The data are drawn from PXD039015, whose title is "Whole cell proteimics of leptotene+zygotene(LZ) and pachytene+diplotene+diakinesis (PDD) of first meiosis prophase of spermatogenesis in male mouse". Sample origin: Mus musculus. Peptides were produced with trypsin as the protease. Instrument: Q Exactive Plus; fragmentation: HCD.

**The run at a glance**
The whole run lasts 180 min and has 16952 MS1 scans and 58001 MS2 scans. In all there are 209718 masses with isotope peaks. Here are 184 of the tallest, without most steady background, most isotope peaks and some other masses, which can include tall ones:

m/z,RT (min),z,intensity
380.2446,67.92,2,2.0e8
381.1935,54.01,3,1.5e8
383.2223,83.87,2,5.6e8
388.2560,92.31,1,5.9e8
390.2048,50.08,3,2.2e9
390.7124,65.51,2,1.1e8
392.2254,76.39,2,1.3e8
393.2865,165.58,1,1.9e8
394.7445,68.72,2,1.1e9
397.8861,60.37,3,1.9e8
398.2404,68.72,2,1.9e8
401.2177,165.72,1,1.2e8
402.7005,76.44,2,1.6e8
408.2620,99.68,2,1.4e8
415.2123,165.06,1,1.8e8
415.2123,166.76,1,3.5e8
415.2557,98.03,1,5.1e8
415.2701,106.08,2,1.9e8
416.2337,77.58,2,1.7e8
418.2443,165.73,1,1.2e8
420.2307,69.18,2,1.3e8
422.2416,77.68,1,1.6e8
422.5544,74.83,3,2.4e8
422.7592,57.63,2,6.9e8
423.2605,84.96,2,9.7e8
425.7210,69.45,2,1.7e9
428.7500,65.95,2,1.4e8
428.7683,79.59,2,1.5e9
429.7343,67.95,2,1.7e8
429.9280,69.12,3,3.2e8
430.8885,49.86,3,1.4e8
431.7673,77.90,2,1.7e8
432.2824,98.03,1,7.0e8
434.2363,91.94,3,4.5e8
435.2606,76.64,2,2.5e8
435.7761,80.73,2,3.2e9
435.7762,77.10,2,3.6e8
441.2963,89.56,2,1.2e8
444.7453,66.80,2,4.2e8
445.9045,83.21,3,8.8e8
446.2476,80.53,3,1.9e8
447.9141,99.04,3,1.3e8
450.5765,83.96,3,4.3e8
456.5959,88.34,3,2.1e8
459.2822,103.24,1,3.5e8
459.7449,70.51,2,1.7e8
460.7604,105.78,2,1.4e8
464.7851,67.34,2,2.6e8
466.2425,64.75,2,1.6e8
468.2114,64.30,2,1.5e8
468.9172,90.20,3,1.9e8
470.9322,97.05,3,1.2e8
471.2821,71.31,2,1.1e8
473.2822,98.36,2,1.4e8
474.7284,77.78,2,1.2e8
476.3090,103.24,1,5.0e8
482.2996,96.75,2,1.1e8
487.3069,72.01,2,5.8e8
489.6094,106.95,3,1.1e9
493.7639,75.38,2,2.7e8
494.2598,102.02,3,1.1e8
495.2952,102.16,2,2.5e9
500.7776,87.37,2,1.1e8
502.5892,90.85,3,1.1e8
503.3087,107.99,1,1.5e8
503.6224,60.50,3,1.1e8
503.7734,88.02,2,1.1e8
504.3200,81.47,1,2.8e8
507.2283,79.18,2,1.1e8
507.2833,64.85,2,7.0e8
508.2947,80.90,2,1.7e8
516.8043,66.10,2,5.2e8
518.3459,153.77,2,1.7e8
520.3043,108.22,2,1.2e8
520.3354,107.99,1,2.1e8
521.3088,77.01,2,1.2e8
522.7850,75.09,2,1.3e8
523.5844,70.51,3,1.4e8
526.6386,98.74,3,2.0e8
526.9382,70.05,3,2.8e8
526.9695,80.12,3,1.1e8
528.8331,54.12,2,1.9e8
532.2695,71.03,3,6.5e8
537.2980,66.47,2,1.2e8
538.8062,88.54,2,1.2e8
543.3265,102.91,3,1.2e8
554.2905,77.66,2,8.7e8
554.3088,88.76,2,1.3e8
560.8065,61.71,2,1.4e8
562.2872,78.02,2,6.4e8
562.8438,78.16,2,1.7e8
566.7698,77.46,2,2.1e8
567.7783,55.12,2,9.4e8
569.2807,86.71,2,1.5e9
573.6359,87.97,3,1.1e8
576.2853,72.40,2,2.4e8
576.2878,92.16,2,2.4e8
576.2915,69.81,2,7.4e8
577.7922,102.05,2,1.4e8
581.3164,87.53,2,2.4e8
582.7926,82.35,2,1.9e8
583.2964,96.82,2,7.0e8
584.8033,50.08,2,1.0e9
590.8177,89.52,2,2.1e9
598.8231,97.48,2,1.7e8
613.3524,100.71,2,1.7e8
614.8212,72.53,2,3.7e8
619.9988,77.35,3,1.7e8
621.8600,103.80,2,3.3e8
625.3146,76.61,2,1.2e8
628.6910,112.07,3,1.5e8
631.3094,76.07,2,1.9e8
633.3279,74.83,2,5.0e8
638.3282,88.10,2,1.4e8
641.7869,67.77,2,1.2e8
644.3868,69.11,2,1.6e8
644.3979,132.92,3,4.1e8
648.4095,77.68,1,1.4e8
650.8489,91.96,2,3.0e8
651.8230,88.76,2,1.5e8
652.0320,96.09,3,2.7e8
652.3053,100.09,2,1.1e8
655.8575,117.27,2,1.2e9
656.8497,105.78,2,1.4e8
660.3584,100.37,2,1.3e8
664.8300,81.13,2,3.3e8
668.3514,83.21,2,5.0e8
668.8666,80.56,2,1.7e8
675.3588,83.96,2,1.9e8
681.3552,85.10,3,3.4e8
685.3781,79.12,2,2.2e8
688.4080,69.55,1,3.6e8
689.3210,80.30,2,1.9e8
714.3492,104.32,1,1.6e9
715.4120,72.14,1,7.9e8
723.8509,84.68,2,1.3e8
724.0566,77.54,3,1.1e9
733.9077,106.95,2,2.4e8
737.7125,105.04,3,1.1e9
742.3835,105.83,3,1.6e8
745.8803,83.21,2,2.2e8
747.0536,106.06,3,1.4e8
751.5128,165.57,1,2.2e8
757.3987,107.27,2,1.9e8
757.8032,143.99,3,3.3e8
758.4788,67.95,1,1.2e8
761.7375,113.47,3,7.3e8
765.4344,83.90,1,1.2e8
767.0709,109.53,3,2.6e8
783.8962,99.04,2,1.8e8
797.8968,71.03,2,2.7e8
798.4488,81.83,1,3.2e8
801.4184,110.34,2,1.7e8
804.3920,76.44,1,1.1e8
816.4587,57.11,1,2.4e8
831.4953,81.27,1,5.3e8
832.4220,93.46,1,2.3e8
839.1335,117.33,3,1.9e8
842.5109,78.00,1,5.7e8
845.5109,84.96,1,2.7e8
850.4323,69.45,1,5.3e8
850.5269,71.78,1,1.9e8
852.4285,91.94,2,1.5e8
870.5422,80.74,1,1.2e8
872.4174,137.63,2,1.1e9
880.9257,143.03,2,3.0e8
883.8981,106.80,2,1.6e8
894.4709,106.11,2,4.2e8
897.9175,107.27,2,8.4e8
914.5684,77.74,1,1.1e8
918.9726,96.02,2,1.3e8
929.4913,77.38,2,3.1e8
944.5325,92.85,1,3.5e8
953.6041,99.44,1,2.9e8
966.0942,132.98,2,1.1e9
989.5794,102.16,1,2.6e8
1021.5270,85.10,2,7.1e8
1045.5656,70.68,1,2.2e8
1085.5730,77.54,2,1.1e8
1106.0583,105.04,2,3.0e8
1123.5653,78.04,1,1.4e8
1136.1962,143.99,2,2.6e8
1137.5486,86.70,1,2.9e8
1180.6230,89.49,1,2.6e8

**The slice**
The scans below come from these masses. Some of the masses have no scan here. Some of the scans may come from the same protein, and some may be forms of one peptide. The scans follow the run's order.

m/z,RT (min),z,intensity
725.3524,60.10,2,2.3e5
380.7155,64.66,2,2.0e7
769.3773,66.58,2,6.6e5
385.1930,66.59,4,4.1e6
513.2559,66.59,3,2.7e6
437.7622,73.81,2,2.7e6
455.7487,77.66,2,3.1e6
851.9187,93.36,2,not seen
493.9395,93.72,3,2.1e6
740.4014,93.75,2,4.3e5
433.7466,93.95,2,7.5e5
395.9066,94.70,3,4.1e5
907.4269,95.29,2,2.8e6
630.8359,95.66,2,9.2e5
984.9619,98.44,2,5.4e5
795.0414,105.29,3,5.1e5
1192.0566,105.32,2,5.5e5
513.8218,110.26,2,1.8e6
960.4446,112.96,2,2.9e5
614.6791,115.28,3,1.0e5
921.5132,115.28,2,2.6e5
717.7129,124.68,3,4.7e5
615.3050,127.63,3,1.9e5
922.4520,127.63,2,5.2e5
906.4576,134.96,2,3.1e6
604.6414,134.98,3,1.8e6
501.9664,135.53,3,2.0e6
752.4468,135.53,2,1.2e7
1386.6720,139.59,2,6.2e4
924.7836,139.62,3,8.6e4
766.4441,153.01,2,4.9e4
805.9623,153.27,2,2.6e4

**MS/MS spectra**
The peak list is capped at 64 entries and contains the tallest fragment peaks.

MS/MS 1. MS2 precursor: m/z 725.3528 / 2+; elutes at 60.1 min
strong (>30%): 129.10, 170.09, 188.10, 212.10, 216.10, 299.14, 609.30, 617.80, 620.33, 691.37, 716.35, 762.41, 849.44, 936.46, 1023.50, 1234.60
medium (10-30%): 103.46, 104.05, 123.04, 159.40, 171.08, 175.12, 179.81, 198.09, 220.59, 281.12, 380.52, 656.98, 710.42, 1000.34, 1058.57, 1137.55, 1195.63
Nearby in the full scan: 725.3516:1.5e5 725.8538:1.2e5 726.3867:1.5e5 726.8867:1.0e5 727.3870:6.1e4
Labelled peaks: 175.12 = y1 | 620.33 = y6 | 691.37 = y7 | 762.41 = y8 | 849.44 = y9 | 936.46 = y10 | 1023.50 = y11 | 1137.55 = y12 | 1234.60 = y13 | 617.80 = y13^2 | 216.10 = b2 | 198.09 = b2-18 | 188.10 = a2 | 716.35 = parent-18^2 | 212.10 = internal-PN
Top hit: QSPNSSSAATSVASR, probability 98%
Source protein: Probable E3 ubiquitin-protein ligase IRF2BPL (Irf2bpl, Q8K3X4)

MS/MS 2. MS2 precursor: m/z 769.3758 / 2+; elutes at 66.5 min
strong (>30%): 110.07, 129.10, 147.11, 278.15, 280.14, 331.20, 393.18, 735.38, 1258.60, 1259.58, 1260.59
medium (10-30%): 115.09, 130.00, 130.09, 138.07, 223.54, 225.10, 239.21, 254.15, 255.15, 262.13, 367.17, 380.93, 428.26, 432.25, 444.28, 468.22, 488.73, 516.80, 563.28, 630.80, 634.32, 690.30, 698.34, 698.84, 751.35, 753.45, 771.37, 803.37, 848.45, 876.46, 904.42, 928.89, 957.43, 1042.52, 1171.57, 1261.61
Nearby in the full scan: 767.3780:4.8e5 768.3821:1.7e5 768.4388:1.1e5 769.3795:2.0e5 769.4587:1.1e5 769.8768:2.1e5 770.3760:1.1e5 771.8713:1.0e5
Labelled peaks: 147.11 = y1 | 278.15 = y2 | 393.18 = y3 | 563.28 = y5 | 634.32 = y6 | 735.38 = y7 | 848.45 = y8 | 1042.52 = y10 | 1171.57 = y11 | 1258.60 = y12 | 698.34 = y13^2 | 280.14 = b3 | 367.17 = b4 | 690.30 = b7 | 803.37 = b8 | 904.42 = b9 | 1260.59 = b13 | 630.80 = b13^2 | 129.10 = y1-18 | 130.09 = y1-17 | 262.13 = b3-18 | 115.09 = a2 | 225.10 = internal-HS | 110.07 = immonium H | 698.84 = y13^2 M+1
Top hit: AAHSEGHITAGLDMK, probability 99%
Source protein: T-complex protein 1 subunit beta (Cct2, P80314)

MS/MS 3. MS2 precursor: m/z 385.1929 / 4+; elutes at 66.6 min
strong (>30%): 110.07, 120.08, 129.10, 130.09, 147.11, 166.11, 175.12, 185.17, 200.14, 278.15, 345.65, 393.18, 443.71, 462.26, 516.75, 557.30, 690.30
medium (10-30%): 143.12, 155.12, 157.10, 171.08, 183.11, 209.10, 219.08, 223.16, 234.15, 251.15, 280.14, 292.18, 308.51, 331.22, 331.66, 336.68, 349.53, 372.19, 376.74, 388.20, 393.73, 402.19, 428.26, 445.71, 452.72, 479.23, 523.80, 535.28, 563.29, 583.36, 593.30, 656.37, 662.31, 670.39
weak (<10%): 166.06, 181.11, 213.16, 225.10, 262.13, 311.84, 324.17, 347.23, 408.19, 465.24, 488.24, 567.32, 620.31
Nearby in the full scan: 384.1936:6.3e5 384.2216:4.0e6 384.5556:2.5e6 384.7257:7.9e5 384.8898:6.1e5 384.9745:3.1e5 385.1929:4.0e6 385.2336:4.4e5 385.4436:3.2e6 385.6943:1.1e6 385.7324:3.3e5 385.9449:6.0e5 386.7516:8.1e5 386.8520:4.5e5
Same neutral mass as scan 2, in a different charge state and at about the same time. The peaks in common include scan 2's b3, b7, y1, y2, y3 and y5.
Labelled peaks: 147.11 = y1 | 278.15 = y2 | 393.18 = y3 | 563.29 = y5 | 280.14 = b3 | 690.30 = b7 | 345.65 = b7^2 | 402.19 = b8^2 | 452.72 = b9^2 | 488.24 = b10^2 | 516.75 = b11^2 | 129.10 = y1-18 | 130.09 = y1-17 | 262.13 = b3-18 | 443.71 = b9-18^2 | 479.23 = b10-18^2 | 662.31 = a7 | 110.07 = immonium H
Top hit: AAHSEGHITAGLDMK, probability 99%
Source protein: T-complex protein 1 subunit beta (Cct2, P80314)

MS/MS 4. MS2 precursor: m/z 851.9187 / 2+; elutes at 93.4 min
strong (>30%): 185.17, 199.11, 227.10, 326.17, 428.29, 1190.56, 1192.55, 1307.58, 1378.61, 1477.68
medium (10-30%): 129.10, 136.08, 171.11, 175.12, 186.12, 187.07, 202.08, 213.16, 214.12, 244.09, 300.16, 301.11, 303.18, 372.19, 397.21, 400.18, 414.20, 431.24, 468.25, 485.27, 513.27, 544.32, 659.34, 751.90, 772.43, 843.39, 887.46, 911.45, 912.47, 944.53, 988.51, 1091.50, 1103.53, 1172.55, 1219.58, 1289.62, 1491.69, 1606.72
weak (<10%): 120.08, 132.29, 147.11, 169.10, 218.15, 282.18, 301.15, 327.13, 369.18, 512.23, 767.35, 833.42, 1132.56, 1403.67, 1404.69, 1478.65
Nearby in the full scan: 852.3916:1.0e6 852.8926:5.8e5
Labelled peaks: 175.12 = y1 | 303.18 = y2 | 431.24 = y3 | 544.32 = y4 | 772.43 = y6 | 887.46 = y7 | 988.51 = y8 | 1103.53 = y9 | 1190.56 = y10 | 1403.67 = y12 | 171.11 = b2 | 300.16 = b3 | 414.20 = b4 | 513.27 = b5 | 1172.55 = y10-18 | 485.27 = a5 | 843.39 = parent-17^2 | 301.11 = internal-GEN | 301.15 = internal-NVS | 400.18 = internal-GENV | 1404.69 = y12 M+1
Top hit: IGENVSDTDLDLQQR, probability 99%
Source protein: Gamma-tubulin complex component 6 (Tubgcp6, G5E8P0)

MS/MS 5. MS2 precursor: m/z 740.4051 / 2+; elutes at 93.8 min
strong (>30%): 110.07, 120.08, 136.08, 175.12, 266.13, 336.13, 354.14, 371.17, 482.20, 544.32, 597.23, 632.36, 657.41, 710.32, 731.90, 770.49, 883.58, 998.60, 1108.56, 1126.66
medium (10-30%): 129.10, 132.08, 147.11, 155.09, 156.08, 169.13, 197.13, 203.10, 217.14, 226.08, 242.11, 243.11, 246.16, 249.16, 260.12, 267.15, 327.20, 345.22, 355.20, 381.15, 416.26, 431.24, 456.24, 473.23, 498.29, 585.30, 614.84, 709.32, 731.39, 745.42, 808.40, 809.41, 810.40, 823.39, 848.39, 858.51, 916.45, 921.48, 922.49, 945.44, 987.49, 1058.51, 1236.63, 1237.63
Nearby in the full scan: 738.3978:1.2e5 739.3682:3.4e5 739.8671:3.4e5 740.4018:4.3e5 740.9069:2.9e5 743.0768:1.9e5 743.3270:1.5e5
Labelled peaks: 175.12 = y1 | 246.16 = y2 | 345.22 = y3 | 416.26 = y4 | 544.32 = y5 | 657.41 = y6 | 770.49 = y7 | 883.58 = y8 | 998.60 = y9 | 1126.66 = y10 | 632.36 = y11^2 | 354.14 = b3 | 482.20 = b4 | 597.23 = b5 | 823.39 = b7 | 336.13 = b3-18 | 731.39 = parent-18^2 | 266.13 = internal-HQ | 381.15 = internal-DHQ | 110.07 = immonium H | 731.90 = parent-18^2 M+1
Top hit: TDHQDILLQAVAR, probability 99%
Source protein: Predicted gene 45194 (Gm45194, A0A140LJG2)

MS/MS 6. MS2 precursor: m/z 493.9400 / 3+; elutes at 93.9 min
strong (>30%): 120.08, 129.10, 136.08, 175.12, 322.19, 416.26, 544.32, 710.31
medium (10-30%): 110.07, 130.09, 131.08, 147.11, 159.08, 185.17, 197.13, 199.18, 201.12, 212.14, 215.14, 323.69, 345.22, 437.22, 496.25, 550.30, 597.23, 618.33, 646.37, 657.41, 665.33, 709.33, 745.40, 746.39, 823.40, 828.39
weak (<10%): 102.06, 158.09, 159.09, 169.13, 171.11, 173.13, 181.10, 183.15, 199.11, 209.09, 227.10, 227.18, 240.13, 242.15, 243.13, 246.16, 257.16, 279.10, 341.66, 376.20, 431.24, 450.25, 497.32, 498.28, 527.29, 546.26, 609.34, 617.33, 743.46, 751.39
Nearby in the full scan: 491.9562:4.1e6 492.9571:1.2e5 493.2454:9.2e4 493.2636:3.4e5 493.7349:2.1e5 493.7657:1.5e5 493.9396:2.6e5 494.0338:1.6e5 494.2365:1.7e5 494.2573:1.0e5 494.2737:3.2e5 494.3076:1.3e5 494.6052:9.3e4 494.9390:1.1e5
The same neutral mass as scan 5, at another charge and at about the same time. Shared peaks include scan 5's b5, b7, y1, y2, y3, y4, y5 and y6.
Labelled peaks: 175.12 = y1 | 246.16 = y2 | 345.22 = y3 | 416.26 = y4 | 544.32 = y5 | 657.41 = y6 | 597.23 = b5 | 710.31 = b6 | 823.40 = b7 | 158.09 = y1-17 | 527.29 = y5-17 | 242.15 = internal-AVA | 110.07 = immonium H
Top hit: TDHQDILLQAVAR, probability 99%
Source protein: Predicted gene 45194 (Gm45194, A0A140LJG2)

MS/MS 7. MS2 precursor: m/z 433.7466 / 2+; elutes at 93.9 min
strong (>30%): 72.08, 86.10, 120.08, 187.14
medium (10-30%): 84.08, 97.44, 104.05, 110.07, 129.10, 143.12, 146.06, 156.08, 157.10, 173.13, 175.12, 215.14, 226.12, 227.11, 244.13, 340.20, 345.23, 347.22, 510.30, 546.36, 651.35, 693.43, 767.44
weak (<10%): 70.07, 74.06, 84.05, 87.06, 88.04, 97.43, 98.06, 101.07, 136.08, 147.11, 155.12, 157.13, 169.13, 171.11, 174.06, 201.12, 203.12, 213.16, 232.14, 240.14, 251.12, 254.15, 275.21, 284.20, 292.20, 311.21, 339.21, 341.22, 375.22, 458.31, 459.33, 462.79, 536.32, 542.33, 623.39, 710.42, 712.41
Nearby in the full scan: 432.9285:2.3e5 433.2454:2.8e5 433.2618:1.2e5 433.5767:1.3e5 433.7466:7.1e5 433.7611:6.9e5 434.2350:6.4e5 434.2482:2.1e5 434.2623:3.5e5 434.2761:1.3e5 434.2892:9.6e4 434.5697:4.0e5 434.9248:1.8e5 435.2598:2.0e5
Labelled peaks: 147.11 = y1 | 275.21 = y2 | 459.33 = y4 | 546.36 = y5 | 693.43 = y6 | 347.22 = y6^2 | 174.06 = b1 | 129.10 = y1-18 | 146.06 = a1 | 84.08 = immonium K-17 | 86.10 = immonium L/I | 104.05 = immonium M | 120.08 = immonium F
Top hit: [Acetyl]-MFSALKK, probability 99%
Source protein: Rab-like protein 6 (Rabl6, Q5U3K5)

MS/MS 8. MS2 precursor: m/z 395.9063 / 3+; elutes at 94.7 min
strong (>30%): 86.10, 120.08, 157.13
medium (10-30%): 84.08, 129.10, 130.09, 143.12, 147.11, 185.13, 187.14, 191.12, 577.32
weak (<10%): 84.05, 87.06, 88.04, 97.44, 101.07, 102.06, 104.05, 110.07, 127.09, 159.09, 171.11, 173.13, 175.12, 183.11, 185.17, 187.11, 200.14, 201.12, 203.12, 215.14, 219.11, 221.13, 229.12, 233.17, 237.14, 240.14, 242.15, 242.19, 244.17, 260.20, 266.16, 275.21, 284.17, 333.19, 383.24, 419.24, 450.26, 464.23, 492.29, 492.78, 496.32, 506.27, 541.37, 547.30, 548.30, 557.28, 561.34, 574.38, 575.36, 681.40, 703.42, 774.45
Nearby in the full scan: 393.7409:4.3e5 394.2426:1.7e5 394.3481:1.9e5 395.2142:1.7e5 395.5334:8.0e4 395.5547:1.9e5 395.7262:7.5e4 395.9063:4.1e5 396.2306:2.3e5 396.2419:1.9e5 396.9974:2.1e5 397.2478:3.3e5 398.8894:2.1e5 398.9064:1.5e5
Labelled peaks: 147.11 = y1 | 275.21 = y2 | 574.38 = y4 | 703.42 = y5 | 774.45 = y6 | 185.13 = b2 | 129.10 = y1-18 | 130.09 = y1-17 | 492.29 = y8-18^2 | 492.78 = y8-17^2 | 157.13 = a2 | 84.05 = immonium E-18 | 84.08 = immonium K-17 | 86.10 = immonium L/I | 101.07 = immonium Q | 102.06 = immonium E | 159.09 = immonium W
Top hit: ALQVAEWLKK, probability 99%
Source protein: HAUS augmin-like complex subunit 1 (Haus1, Q8BHX1)

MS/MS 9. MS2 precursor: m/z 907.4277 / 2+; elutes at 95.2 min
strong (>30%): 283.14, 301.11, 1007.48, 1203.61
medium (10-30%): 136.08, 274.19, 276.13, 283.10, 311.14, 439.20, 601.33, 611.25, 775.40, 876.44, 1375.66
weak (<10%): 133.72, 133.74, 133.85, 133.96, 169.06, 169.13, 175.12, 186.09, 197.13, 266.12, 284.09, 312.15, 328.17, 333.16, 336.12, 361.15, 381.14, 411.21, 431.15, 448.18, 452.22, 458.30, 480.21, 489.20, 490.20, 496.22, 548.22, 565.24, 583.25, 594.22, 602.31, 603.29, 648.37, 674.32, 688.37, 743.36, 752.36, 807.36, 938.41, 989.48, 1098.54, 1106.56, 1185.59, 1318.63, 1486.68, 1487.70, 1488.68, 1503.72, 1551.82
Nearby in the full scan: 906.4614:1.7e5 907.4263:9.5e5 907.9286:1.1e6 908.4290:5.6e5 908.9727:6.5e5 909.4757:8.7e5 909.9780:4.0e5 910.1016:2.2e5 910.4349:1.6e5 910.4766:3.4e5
Labelled peaks: 175.12 = y1 | 274.19 = y2 | 601.33 = y5 | 688.37 = y6 | 775.40 = y7 | 876.44 = y8 | 1007.48 = y9 | 1106.56 = y10 | 1203.61 = y11 | 1318.63 = y12 | 1375.66 = y13 | 1503.72 = y14 | 752.36 = y14^2 | 311.14 = b2 | 439.20 = b3 | 496.22 = b4 | 611.25 = b5 | 807.36 = b7 | 938.41 = b8 | 989.48 = y9-18 | 1185.59 = y11-18 | 1486.68 = y14-17 | 743.36 = y14-18^2 | 594.22 = b5-17 | 283.14 = a2 | 411.21 = a3 | 583.25 = a5 | 169.13 = internal-PV-28 | 186.09 = internal-QG | 197.13 = internal-PV | 276.13 = internal-FQ | 301.11 = internal-QGD | 328.17 = internal-PVM | 333.16 = internal-FQG | 448.18 = internal-FQGD | 136.08 = immonium Y
Top hit: YFQGDPVMTSSPTEVR, probability 99%
Source protein: Predicted gene 45194 (Gm45194, A0A140LJG2)

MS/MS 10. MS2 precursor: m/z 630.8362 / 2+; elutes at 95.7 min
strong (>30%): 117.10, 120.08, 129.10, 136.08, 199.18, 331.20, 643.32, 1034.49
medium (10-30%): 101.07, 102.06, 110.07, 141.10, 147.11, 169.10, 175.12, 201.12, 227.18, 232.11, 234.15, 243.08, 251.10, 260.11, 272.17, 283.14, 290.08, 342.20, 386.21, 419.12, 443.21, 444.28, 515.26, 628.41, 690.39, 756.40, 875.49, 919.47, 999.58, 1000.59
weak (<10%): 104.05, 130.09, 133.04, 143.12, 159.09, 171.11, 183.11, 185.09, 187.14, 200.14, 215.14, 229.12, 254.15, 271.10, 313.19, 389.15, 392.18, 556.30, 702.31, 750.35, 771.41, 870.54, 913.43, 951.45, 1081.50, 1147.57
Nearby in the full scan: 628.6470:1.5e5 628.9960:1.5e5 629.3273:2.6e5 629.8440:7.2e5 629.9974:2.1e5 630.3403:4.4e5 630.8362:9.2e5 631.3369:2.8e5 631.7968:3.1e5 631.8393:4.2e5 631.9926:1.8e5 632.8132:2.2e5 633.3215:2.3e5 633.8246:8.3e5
Labelled peaks: 175.12 = y1 | 272.17 = y2 | 386.21 = y3 | 515.26 = y4 | 643.32 = y5 | 756.40 = y6 | 919.47 = y7 | 1034.49 = y8 | 1147.57 = y9 | 227.18 = b2 | 342.20 = b3 | 199.18 = a2 | 392.18 = internal-LDY | 101.07 = immonium Q | 102.06 = immonium E | 136.08 = immonium Y
Top hit: LLDYLQENPR, probability 99%
Source protein: B-cell lymphoma/leukemia 10 (Bcl10, Q9Z0H7)

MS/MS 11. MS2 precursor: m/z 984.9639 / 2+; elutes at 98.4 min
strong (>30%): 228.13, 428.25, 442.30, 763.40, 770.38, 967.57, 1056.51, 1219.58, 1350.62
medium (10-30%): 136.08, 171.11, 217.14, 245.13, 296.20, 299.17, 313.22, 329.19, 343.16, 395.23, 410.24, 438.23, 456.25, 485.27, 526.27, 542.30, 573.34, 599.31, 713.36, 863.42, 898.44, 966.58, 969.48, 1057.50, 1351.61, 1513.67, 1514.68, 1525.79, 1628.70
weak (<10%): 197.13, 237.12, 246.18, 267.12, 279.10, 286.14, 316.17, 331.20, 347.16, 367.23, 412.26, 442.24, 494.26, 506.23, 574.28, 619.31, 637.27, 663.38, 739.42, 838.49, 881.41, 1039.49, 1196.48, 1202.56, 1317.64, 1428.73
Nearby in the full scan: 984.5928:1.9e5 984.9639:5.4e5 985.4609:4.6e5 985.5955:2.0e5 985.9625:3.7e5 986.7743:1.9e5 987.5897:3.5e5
Labelled peaks: 331.20 = y3 | 428.25 = y4 | 485.27 = y5 | 542.30 = y6 | 599.31 = y7 | 713.36 = y8 | 770.38 = y9 | 898.44 = y10 | 969.48 = y11 | 1056.51 = y12 | 1219.58 = y13 | 1350.62 = y14 | 1513.67 = y15 | 1628.70 = y16 | 171.11 = b2 | 228.13 = b3 | 456.25 = b5 | 619.31 = b6 | 410.24 = y4-18 | 881.41 = y10-17 | 438.23 = b5-18 | 279.10 = internal-DY | 286.14 = internal-GLD | 343.16 = internal-GGLD | 136.08 = immonium Y | 1514.68 = y15 M+1
Top hit: LGGLDYMYSAQGNGGGPPSK, probability 99%
Source protein: N-terminal kinase-like protein (Scyl1, Q9EQC5)

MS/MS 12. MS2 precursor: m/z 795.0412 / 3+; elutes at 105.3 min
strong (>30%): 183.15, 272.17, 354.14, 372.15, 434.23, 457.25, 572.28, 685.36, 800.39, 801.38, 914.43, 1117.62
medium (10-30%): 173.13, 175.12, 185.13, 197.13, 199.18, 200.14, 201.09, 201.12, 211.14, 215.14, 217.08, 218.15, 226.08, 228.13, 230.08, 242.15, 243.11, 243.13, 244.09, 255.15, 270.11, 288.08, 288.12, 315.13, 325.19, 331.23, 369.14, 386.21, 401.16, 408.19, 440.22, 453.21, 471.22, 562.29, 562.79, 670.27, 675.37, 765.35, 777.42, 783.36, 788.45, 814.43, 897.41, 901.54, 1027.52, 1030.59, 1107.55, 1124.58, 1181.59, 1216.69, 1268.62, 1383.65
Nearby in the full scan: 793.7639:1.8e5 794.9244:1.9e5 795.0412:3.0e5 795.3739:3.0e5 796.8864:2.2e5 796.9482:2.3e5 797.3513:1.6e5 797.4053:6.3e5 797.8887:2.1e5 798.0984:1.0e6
Labelled peaks: 175.12 = y1 | 272.17 = y2 | 386.21 = y3 | 457.25 = y4 | 572.28 = y5 | 685.36 = y6 | 800.39 = y7 | 914.43 = y8 | 1027.52 = y9 | 1124.58 = y10 | 562.79 = y10^2 | 1181.59 = y11 | 1268.62 = y12 | 1383.65 = y13 | 288.12 = b3 | 255.15 = y2-17 | 897.41 = y8-17 | 1107.55 = y10-17 | 270.11 = b3-18 | 670.27 = b7-18 | 183.15 = internal-PI-28 | 200.14 = internal-IN-28 | 211.14 = internal-PI | 215.14 = internal-EL-28 | 228.13 = internal-IN | 230.08 = internal-ND | 242.15 = internal-IQ | 243.13 = internal-EL | 288.08 = internal-DDG | 315.13 = internal-QAD | 325.19 = internal-PIN | 401.16 = internal-LDDG | 440.22 = internal-PIND
Top hit: GTELDDGIQADSGPINDIDANPR, probability 99%
Source protein: Caspase-7 (Casp7, P97864)

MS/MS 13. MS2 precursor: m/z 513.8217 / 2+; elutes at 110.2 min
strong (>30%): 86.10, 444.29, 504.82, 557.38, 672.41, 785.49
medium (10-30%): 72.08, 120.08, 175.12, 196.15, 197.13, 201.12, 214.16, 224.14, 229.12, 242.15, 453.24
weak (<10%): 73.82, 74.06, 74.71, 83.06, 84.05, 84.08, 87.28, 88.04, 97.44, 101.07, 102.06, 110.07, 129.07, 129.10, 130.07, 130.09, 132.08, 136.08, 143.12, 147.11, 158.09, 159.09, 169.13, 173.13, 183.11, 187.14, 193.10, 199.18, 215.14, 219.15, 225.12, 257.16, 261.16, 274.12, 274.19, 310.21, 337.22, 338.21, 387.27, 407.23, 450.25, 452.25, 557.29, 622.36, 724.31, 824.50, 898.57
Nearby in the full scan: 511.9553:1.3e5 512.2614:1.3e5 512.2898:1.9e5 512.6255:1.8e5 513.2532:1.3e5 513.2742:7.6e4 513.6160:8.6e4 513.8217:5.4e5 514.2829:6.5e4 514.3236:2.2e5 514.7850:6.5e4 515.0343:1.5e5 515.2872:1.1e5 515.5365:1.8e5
Labelled peaks: 175.12 = y1 | 274.19 = y2 | 387.27 = y3 | 444.29 = y4 | 557.38 = y5 | 672.41 = y6 | 785.49 = y7 | 898.57 = y8 | 242.15 = b2 | 158.09 = y1-17 | 257.16 = y2-17 | 224.14 = b2-18 | 225.12 = b2-17 | 337.22 = b3-18 | 338.21 = b3-17 | 452.25 = b4-18 | 453.24 = b4-17 | 622.36 = b6-18 | 101.07 = a1 | 214.16 = a2 | 504.82 = parent-18^2 | 201.12 = internal-ID-28 | 229.12 = internal-ID | 72.08 = immonium V | 84.05 = immonium Q-17 | 86.10 = immonium L/I | 88.04 = immonium D
Top hit: QLIDLGIVR, probability 99%
Source protein: Predicted gene 45194 (Gm45194, A0A140LJG2)

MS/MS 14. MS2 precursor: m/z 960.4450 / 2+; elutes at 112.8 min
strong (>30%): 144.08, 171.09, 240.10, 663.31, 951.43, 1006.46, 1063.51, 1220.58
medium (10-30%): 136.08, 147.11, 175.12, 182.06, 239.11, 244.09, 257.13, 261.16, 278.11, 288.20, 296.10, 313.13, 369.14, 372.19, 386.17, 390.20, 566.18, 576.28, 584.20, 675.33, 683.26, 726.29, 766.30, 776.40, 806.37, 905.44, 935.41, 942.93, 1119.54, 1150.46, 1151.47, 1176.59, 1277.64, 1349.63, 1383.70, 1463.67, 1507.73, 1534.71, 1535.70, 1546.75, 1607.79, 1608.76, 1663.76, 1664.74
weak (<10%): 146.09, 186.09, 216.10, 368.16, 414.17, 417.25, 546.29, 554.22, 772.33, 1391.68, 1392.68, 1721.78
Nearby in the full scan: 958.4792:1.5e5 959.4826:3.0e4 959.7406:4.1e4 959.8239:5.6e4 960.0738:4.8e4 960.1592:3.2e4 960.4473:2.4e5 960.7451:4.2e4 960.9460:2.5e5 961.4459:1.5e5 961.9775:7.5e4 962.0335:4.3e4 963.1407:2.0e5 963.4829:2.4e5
Labelled peaks: 175.12 = y1 | 288.20 = y2 | 417.25 = y3 | 546.29 = y4 | 675.33 = y5 | 806.37 = y6 | 935.41 = y7 | 1006.46 = y8 | 1119.54 = y9 | 1220.58 = y10 | 1349.63 = y11 | 1463.67 = y12 | 1534.71 = y13 | 1663.76 = y14 | 257.13 = b2 | 386.17 = b3 | 239.11 = b2-18 | 240.10 = b2-17 | 368.16 = b3-18 | 369.14 = b3-17 | 554.22 = b5-17 | 683.26 = b6-17 | 951.43 = parent-18^2
Top hit: QQEANETLAEMEEELR, probability 99%
Source protein: Vesicle transport through interaction with t-SNAREs homolog 1B (Vti1b, Q91XH6)

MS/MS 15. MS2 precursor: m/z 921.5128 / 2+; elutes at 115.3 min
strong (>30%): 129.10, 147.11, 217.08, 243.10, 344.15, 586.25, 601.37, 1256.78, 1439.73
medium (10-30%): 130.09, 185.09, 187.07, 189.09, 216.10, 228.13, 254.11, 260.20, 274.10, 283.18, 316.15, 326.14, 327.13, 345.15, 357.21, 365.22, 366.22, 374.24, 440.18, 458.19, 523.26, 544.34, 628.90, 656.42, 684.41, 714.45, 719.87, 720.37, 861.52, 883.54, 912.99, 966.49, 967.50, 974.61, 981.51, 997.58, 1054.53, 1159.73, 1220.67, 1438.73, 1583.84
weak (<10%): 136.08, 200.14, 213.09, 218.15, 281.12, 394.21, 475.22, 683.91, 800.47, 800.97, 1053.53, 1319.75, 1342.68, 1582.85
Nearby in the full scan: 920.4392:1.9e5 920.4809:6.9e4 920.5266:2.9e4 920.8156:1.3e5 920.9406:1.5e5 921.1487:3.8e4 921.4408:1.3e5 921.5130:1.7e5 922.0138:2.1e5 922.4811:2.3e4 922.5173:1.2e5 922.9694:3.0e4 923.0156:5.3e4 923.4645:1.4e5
Labelled peaks: 147.11 = y1 | 260.20 = y2 | 374.24 = y3 | 544.34 = y5 | 601.37 = y6 | 714.45 = y7 | 861.52 = y8 | 974.61 = y9 | 1159.73 = y11 | 1256.78 = y12 | 628.90 = y12^2 | 800.47 = y15^2 | 243.10 = b2 | 344.15 = b3 | 458.19 = b4 | 586.25 = b5 | 981.51 = b9 | 1582.85 = b15 | 129.10 = y1-18 | 130.09 = y1-17 | 357.21 = y3-17 | 684.41 = y13-17^2 | 326.14 = b3-18 | 440.18 = b4-18 | 316.15 = a3 | 912.99 = parent-17^2 | 200.14 = internal-LN-28 | 216.10 = internal-TN | 228.13 = internal-LN | 283.18 = internal-PGK | 656.42 = internal-PGKIFI | 800.97 = y15^2 M+1 | 1583.84 = b15 M+1
Top hit: [Acetyl]-AETNQPGKIFIGGLNIK, probability 99%
Source protein: RNA-binding motif protein, Y chromosome (Rbmy, O35698)
Probably co-isolated: SEGEPSSLSPEEFVFAK [z=2] - 217.08 = b2 | 218.15 = y2 | 274.10 = b3 | 365.22 = y3 | 966.49 = y8 | 1053.53 = y9

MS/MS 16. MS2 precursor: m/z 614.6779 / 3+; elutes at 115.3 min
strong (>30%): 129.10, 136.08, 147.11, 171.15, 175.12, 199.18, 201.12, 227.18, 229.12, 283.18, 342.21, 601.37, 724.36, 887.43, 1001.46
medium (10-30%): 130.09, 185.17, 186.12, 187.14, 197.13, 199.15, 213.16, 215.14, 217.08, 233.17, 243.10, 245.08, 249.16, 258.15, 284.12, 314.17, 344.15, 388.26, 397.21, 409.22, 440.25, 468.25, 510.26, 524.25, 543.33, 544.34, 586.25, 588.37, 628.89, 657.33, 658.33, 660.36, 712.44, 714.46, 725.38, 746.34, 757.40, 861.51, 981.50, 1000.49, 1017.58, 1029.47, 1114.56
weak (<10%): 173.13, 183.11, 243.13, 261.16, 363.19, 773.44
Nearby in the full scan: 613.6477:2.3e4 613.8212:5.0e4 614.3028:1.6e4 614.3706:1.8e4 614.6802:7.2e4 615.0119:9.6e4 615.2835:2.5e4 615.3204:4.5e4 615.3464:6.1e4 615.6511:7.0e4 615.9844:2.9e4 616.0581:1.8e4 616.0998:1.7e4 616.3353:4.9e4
Same neutral mass as scan 15, at another charge and at about the same time. Shared peaks include that scan's b5, b9, y1, y5, y6, y7, y8 and y12^2.
Labelled peaks: 147.11 = y1 | 544.34 = y5 | 601.37 = y6 | 714.46 = y7 | 861.51 = y8 | 628.89 = y12^2 | 243.10 = b2 | 344.15 = b3 | 586.25 = b5 | 981.50 = b9 | 129.10 = y1-18 | 130.09 = y1-17 | 543.33 = y10-17^2
Top hit: [Acetyl]-AETNQPGKIFIGGLNIK, probability 99%
Source protein: RNA-binding motif protein, Y chromosome (Rbmy, O35698)
Probably co-isolated: LLDEVFFSEK [z=2] - 227.18 = b2 | 342.21 = b3 | 363.19 = y3 | 510.26 = y4 | 657.33 = y5

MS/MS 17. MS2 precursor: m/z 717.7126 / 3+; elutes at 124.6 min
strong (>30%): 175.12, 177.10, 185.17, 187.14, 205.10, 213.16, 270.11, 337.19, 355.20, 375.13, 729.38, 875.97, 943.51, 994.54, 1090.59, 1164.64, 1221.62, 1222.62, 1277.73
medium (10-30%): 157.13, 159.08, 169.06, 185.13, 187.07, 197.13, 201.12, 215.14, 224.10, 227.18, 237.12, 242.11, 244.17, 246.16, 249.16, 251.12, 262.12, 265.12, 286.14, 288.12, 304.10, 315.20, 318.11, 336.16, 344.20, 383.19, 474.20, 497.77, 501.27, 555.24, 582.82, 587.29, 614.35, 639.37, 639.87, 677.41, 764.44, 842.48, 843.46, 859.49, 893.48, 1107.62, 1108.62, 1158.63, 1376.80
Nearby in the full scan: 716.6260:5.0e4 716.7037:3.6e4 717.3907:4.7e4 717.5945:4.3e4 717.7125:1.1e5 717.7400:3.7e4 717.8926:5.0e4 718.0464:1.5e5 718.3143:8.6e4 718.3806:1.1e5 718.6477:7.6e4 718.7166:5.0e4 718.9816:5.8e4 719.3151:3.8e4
Labelled peaks: 175.12 = y1 | 677.41 = y5 | 764.44 = y6 | 893.48 = y7 | 994.54 = y8 | 497.77 = y8^2 | 1107.62 = y9 | 1164.64 = y10 | 582.82 = y10^2 | 1277.73 = y11 | 639.37 = y11^2 | 1376.80 = y12 | 875.97 = y16^2 | 187.07 = b2 | 288.12 = b3 | 1090.59 = y9-17 | 169.06 = b2-18 | 270.11 = b3-18 | 383.19 = b4-18 | 555.24 = b6-18 | 159.08 = a2 | 286.14 = internal-IGD | 304.10 = internal-GDM | 318.11 = internal-DMA | 375.13 = internal-GDMA | 639.87 = y11^2 M+1 | 1108.62 = y9 M+1
Top hit: EGTIGDMAVLGITESFQVKR, probability 99%
Source protein: T-complex protein 1 subunit beta (Cct2, P80314)

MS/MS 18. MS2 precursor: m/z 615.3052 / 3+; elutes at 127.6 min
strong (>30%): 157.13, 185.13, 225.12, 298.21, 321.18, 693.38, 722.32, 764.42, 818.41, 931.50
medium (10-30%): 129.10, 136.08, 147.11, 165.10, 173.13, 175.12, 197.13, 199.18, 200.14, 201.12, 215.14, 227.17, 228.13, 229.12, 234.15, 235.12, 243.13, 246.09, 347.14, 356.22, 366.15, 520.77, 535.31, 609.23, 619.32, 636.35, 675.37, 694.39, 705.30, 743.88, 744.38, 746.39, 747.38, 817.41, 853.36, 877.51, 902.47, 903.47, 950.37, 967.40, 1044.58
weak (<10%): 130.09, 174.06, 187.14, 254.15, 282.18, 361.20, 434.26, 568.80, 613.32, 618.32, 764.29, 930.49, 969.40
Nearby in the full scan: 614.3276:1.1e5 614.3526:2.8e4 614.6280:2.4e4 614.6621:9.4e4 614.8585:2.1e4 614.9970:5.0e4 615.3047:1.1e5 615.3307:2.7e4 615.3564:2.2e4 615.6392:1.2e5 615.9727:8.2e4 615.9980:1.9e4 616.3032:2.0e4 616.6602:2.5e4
Labelled peaks: 147.11 = y1 | 234.15 = y2 | 321.18 = y3 | 434.26 = y4 | 535.31 = y5 | 636.35 = y6 | 693.38 = y7 | 764.42 = y8 | 877.51 = y9 | 366.15 = b2 | 609.23 = b4 | 722.32 = b5 | 853.36 = b6 | 967.40 = b7 | 129.10 = y1-18 | 130.09 = y1-17 | 675.37 = y7-18 | 705.30 = b5-17 | 950.37 = b7-17 | 157.13 = internal-IA-28 | 173.13 = internal-LS-28 | 185.13 = internal-IA | 187.14 = internal-TL-28 | 197.13 = internal-TL-18 | 200.14 = internal-NI-28 | 201.12 = internal-LS | 215.14 = internal-TL | 228.13 = internal-NI | 229.12 = internal-DL | 246.09 = internal-MN | 347.14 = internal-W[Dioxidation]Q
Top hit: FW[Dioxidation]QDLMNIAGTTLSSK, probability 90%
Source protein: T-complex protein 1 subunit beta (Cct2, P80314)

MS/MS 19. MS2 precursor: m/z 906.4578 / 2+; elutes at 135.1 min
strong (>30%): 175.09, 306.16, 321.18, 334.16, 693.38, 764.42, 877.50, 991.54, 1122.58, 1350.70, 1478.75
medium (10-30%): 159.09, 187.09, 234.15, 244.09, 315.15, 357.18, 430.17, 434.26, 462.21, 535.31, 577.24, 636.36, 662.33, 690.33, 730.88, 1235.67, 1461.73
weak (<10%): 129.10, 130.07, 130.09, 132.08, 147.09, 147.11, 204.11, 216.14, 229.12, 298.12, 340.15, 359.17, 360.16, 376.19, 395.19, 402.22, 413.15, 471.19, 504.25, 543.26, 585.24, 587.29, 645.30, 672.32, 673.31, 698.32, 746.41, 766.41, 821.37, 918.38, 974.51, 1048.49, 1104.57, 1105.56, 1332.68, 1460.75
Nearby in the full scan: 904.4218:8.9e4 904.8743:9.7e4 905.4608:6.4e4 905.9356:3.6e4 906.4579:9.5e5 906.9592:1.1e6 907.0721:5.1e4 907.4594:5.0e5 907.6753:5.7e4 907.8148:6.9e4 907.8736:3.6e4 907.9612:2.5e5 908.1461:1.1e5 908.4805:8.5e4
Relative to scan 18, the neutral mass is about 31.99 Da lighter. Recurring here: that scan's y2, y3, y4, y5, y6, y7, y8 and y9. Shifted by that mass: that scan's b2 to 334.16, b4 to 577.24, b5 to 690.33, b6 to 821.37.
Labelled peaks: 147.11 = y1 | 234.15 = y2 | 321.18 = y3 | 434.26 = y4 | 535.31 = y5 | 636.36 = y6 | 693.38 = y7 | 764.42 = y8 | 877.50 = y9 | 991.54 = y10 | 1122.58 = y11 | 1235.67 = y12 | 1350.70 = y13 | 1478.75 = y14 | 334.16 = b2 | 462.21 = b3 | 577.24 = b4 | 690.33 = b5 | 821.37 = b6 | 1048.49 = b8 | 129.10 = y1-18 | 130.09 = y1-17 | 216.14 = y2-18 | 746.41 = y8-18 | 974.51 = y10-17 | 1104.57 = y11-18 | 1105.56 = y11-17 | 1332.68 = y13-18 | 1460.75 = y14-18 | 1461.73 = y14-17 | 730.88 = y14-18^2 | 672.32 = b5-18 | 673.31 = b5-17 | 918.38 = b7-17 | 306.16 = a2 | 662.33 = a5 | 229.12 = internal-DL | 244.09 = internal-QD | 315.15 = internal-WQ | 357.18 = internal-QDL | 359.17 = internal-LMN | 360.16 = internal-DLM | 430.17 = internal-WQD | 543.26 = internal-WQDL | 159.09 = immonium W
Top hit: FWQDLMNIAGTTLSSK, probability 99%
Source protein: T-complex protein 1 subunit beta (Cct2, P80314)

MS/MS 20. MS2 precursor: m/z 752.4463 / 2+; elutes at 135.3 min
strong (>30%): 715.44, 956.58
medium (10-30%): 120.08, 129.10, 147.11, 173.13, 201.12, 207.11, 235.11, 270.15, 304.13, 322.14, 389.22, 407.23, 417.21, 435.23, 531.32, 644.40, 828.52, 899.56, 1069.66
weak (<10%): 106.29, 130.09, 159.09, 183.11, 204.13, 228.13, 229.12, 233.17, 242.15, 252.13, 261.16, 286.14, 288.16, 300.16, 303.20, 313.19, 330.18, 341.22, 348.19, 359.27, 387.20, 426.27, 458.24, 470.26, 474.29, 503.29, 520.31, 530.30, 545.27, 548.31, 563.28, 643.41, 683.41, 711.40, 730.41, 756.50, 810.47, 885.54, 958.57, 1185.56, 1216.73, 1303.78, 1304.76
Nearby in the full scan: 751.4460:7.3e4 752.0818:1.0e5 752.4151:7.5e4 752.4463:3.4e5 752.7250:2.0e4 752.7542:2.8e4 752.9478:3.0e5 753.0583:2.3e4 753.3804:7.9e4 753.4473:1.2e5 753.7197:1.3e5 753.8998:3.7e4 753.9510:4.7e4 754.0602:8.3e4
Labelled peaks: 147.11 = y1 | 359.27 = y3 | 474.29 = y4 | 531.32 = y5 | 644.40 = y6 | 715.44 = y7 | 828.52 = y8 | 899.56 = y9 | 956.58 = y10 | 1069.66 = y11 | 1216.73 = y12 | 1303.78 = y13 | 201.12 = b2 | 288.16 = b3 | 435.23 = b4 | 548.31 = b5 | 129.10 = y1-18 | 130.09 = y1-17 | 183.11 = b2-18 | 270.15 = b3-18 | 417.21 = b4-18 | 530.30 = b5-18 | 173.13 = a2 | 407.23 = a4 | 520.31 = a5 | 207.11 = internal-SF-28 | 229.12 = internal-DL | 233.17 = internal-FI-28 | 235.11 = internal-SF | 242.15 = internal-IGA | 261.16 = internal-FI | 286.14 = internal-IGD | 304.13 = internal-SSF-18 | 313.19 = internal-GAIA | 322.14 = internal-SSF | 330.18 = internal-SFI-18 | 348.19 = internal-SFI | 389.22 = internal-FIGA | 120.08 = immonium F
Top hit: LSSFIGAIAIGDLVK, probability 99%
Source protein: T-complex protein 1 subunit beta (Cct2, P80314)

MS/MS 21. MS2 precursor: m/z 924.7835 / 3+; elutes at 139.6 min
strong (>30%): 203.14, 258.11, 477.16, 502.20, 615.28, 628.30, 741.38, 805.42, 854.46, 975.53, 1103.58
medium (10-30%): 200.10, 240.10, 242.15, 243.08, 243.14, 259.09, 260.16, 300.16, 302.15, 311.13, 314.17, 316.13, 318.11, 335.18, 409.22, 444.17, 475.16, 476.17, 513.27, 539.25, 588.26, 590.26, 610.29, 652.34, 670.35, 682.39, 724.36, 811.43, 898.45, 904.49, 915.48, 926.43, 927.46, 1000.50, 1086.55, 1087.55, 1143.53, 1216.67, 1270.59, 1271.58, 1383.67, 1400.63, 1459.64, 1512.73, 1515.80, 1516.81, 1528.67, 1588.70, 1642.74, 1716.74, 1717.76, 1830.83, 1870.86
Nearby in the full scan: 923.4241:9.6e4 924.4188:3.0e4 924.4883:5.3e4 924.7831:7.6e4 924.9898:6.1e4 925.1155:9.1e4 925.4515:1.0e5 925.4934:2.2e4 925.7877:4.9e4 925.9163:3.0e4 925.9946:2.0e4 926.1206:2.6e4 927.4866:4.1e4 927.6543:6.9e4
Labelled peaks: 203.14 = y2 | 260.16 = y3 | 314.17 = b3 | 513.27 = b5 | 628.30 = b6 | 741.38 = b7 | 854.46 = b8 | 242.15 = y3-18 | 1087.55 = y10-17 | 610.29 = b6-18 | 724.36 = b7-17 | 300.16 = internal-ADL | 302.15 = internal-MGL | 318.11 = internal-EMG | 444.17 = internal-EQAD | 682.39 = internal-PRSVLE
Top hit: AIEQADLLQEEDESPRSVLEEMGLA, probability 90%
Source protein: AP-1 complex subunit sigma-1A (Ap1s1, P61967)

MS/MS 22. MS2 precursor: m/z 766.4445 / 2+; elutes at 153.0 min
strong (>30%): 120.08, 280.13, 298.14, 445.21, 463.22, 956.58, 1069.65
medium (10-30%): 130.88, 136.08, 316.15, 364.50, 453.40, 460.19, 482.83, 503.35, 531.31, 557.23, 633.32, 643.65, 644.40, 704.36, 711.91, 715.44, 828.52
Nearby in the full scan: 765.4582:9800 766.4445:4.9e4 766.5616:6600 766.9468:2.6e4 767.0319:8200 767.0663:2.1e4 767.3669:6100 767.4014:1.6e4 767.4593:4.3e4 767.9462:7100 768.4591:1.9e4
Compared with scan 20, this peptide measures about 28.00 Da heavier. Shared peaks include that scan's y5, y6, y7, y8, y10 and y11. Moved by the same mass: that scan's b3 to 316.15, b4 to 463.22.
Labelled peaks: 531.31 = y5 | 644.40 = y6 | 715.44 = y7 | 828.52 = y8 | 956.58 = y10 | 1069.65 = y11 | 316.15 = b3 | 463.22 = b4 | 633.32 = b6 | 704.36 = b7 | 298.14 = b3-18 | 445.21 = b4-18 | 120.08 = immonium F
Top hit: [Formyl]-LSSFIGAIAIGDLVK, probability 90%
Source protein: T-complex protein 1 subunit beta (Cct2, P80314)

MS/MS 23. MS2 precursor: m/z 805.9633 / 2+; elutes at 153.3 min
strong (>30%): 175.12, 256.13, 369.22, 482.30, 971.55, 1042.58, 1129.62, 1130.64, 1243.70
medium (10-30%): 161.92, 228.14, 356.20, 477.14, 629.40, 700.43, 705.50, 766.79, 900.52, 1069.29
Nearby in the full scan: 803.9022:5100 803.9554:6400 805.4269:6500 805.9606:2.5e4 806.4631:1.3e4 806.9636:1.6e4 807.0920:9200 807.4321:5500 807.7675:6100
Labelled peaks: 175.12 = y1 | 629.40 = y5 | 700.43 = y6 | 900.52 = y8 | 971.55 = y9 | 1042.58 = y10 | 1129.62 = y11 | 256.13 = b2 | 369.22 = b3 | 482.30 = b4 | 228.14 = a2
Top hit: [Formyl]-QVLLSAAEAAEVILR, probability 90%
Source protein: T-complex protein 1 subunit beta (Cct2, P80314)

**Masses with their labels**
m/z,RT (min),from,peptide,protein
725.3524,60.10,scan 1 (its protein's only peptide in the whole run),QSPNSSSAATSVASR,Irf2bpl (rests on one peptide)
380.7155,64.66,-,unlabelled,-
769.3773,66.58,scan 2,AAHSEGHITAGLDMK,Cct2
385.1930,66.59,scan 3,AAHSEGHITAGLDMK,Cct2
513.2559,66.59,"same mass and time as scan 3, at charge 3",AAHSEGHITAGLDMK,Cct2
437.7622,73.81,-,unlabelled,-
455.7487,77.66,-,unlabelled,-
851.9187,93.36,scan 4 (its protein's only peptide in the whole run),IGENVSDTDLDLQQR,Tubgcp6 (rests on one peptide)
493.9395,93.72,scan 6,TDHQDILLQAVAR,Predicted gene 45194 (A0A140LJG2)
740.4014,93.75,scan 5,TDHQDILLQAVAR,Predicted gene 45194 (A0A140LJG2)
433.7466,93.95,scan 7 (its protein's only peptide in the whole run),[Acetyl]-MFSALKK,Rabl6 (rests on one peptide)
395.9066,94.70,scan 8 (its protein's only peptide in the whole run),ALQVAEWLKK,Haus1 (rests on one peptide)
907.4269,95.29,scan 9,YFQGDPVMTSSPTEVR,Predicted gene 45194 (A0A140LJG2)
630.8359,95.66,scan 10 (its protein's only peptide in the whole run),LLDYLQENPR,Bcl10 (rests on one peptide)
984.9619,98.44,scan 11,LGGLDYMYSAQGNGGGPPSK,Scyl1
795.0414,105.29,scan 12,GTELDDGIQADSGPINDIDANPR,Casp7
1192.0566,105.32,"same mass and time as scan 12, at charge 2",GTELDDGIQADSGPINDIDANPR,Casp7
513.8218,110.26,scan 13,QLIDLGIVR,Predicted gene 45194 (A0A140LJG2)
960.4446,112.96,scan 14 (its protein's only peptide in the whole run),QQEANETLAEMEEELR,Vti1b (rests on one peptide)
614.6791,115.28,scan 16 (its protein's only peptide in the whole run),[Acetyl]-AETNQPGKIFIGGLNIK,Rbmy (rests on one peptide)
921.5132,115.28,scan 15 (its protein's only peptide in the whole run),[Acetyl]-AETNQPGKIFIGGLNIK,Rbmy (rests on one peptide)
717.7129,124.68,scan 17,EGTIGDMAVLGITESFQVKR,Cct2
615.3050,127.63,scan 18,FW[Dioxidation]QDLMNIAGTTLSSK,Cct2
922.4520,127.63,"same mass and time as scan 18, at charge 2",FW[Dioxidation]QDLMNIAGTTLSSK,Cct2
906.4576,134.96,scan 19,FWQDLMNIAGTTLSSK,Cct2
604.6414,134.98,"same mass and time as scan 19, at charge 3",FWQDLMNIAGTTLSSK,Cct2
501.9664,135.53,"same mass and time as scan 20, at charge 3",LSSFIGAIAIGDLVK,Cct2
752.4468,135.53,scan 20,LSSFIGAIAIGDLVK,Cct2
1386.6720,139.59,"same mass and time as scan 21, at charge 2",AIEQADLLQEEDESPRSVLEEMGLA,Ap1s1
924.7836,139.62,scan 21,AIEQADLLQEEDESPRSVLEEMGLA,Ap1s1
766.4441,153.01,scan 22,[Formyl]-LSSFIGAIAIGDLVK,Cct2
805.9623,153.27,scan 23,[Formyl]-QVLLSAAEAAEVILR,Cct2

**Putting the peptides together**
- Scans 2, 3, 17, 18, 19, 20, 22 and 23: 5 peptides of T-complex protein 1 subunit beta (Cct2, P80314). These scans cover residues 26-40, 155-170 and 467-516 of its 535 residues.
- Scans 5, 6, 9 and 13: 3 peptides of Predicted gene 45194 (Gm45194, A0A140LJG2). These scans cover residues 7-22 and 56-77 of its 868 residues.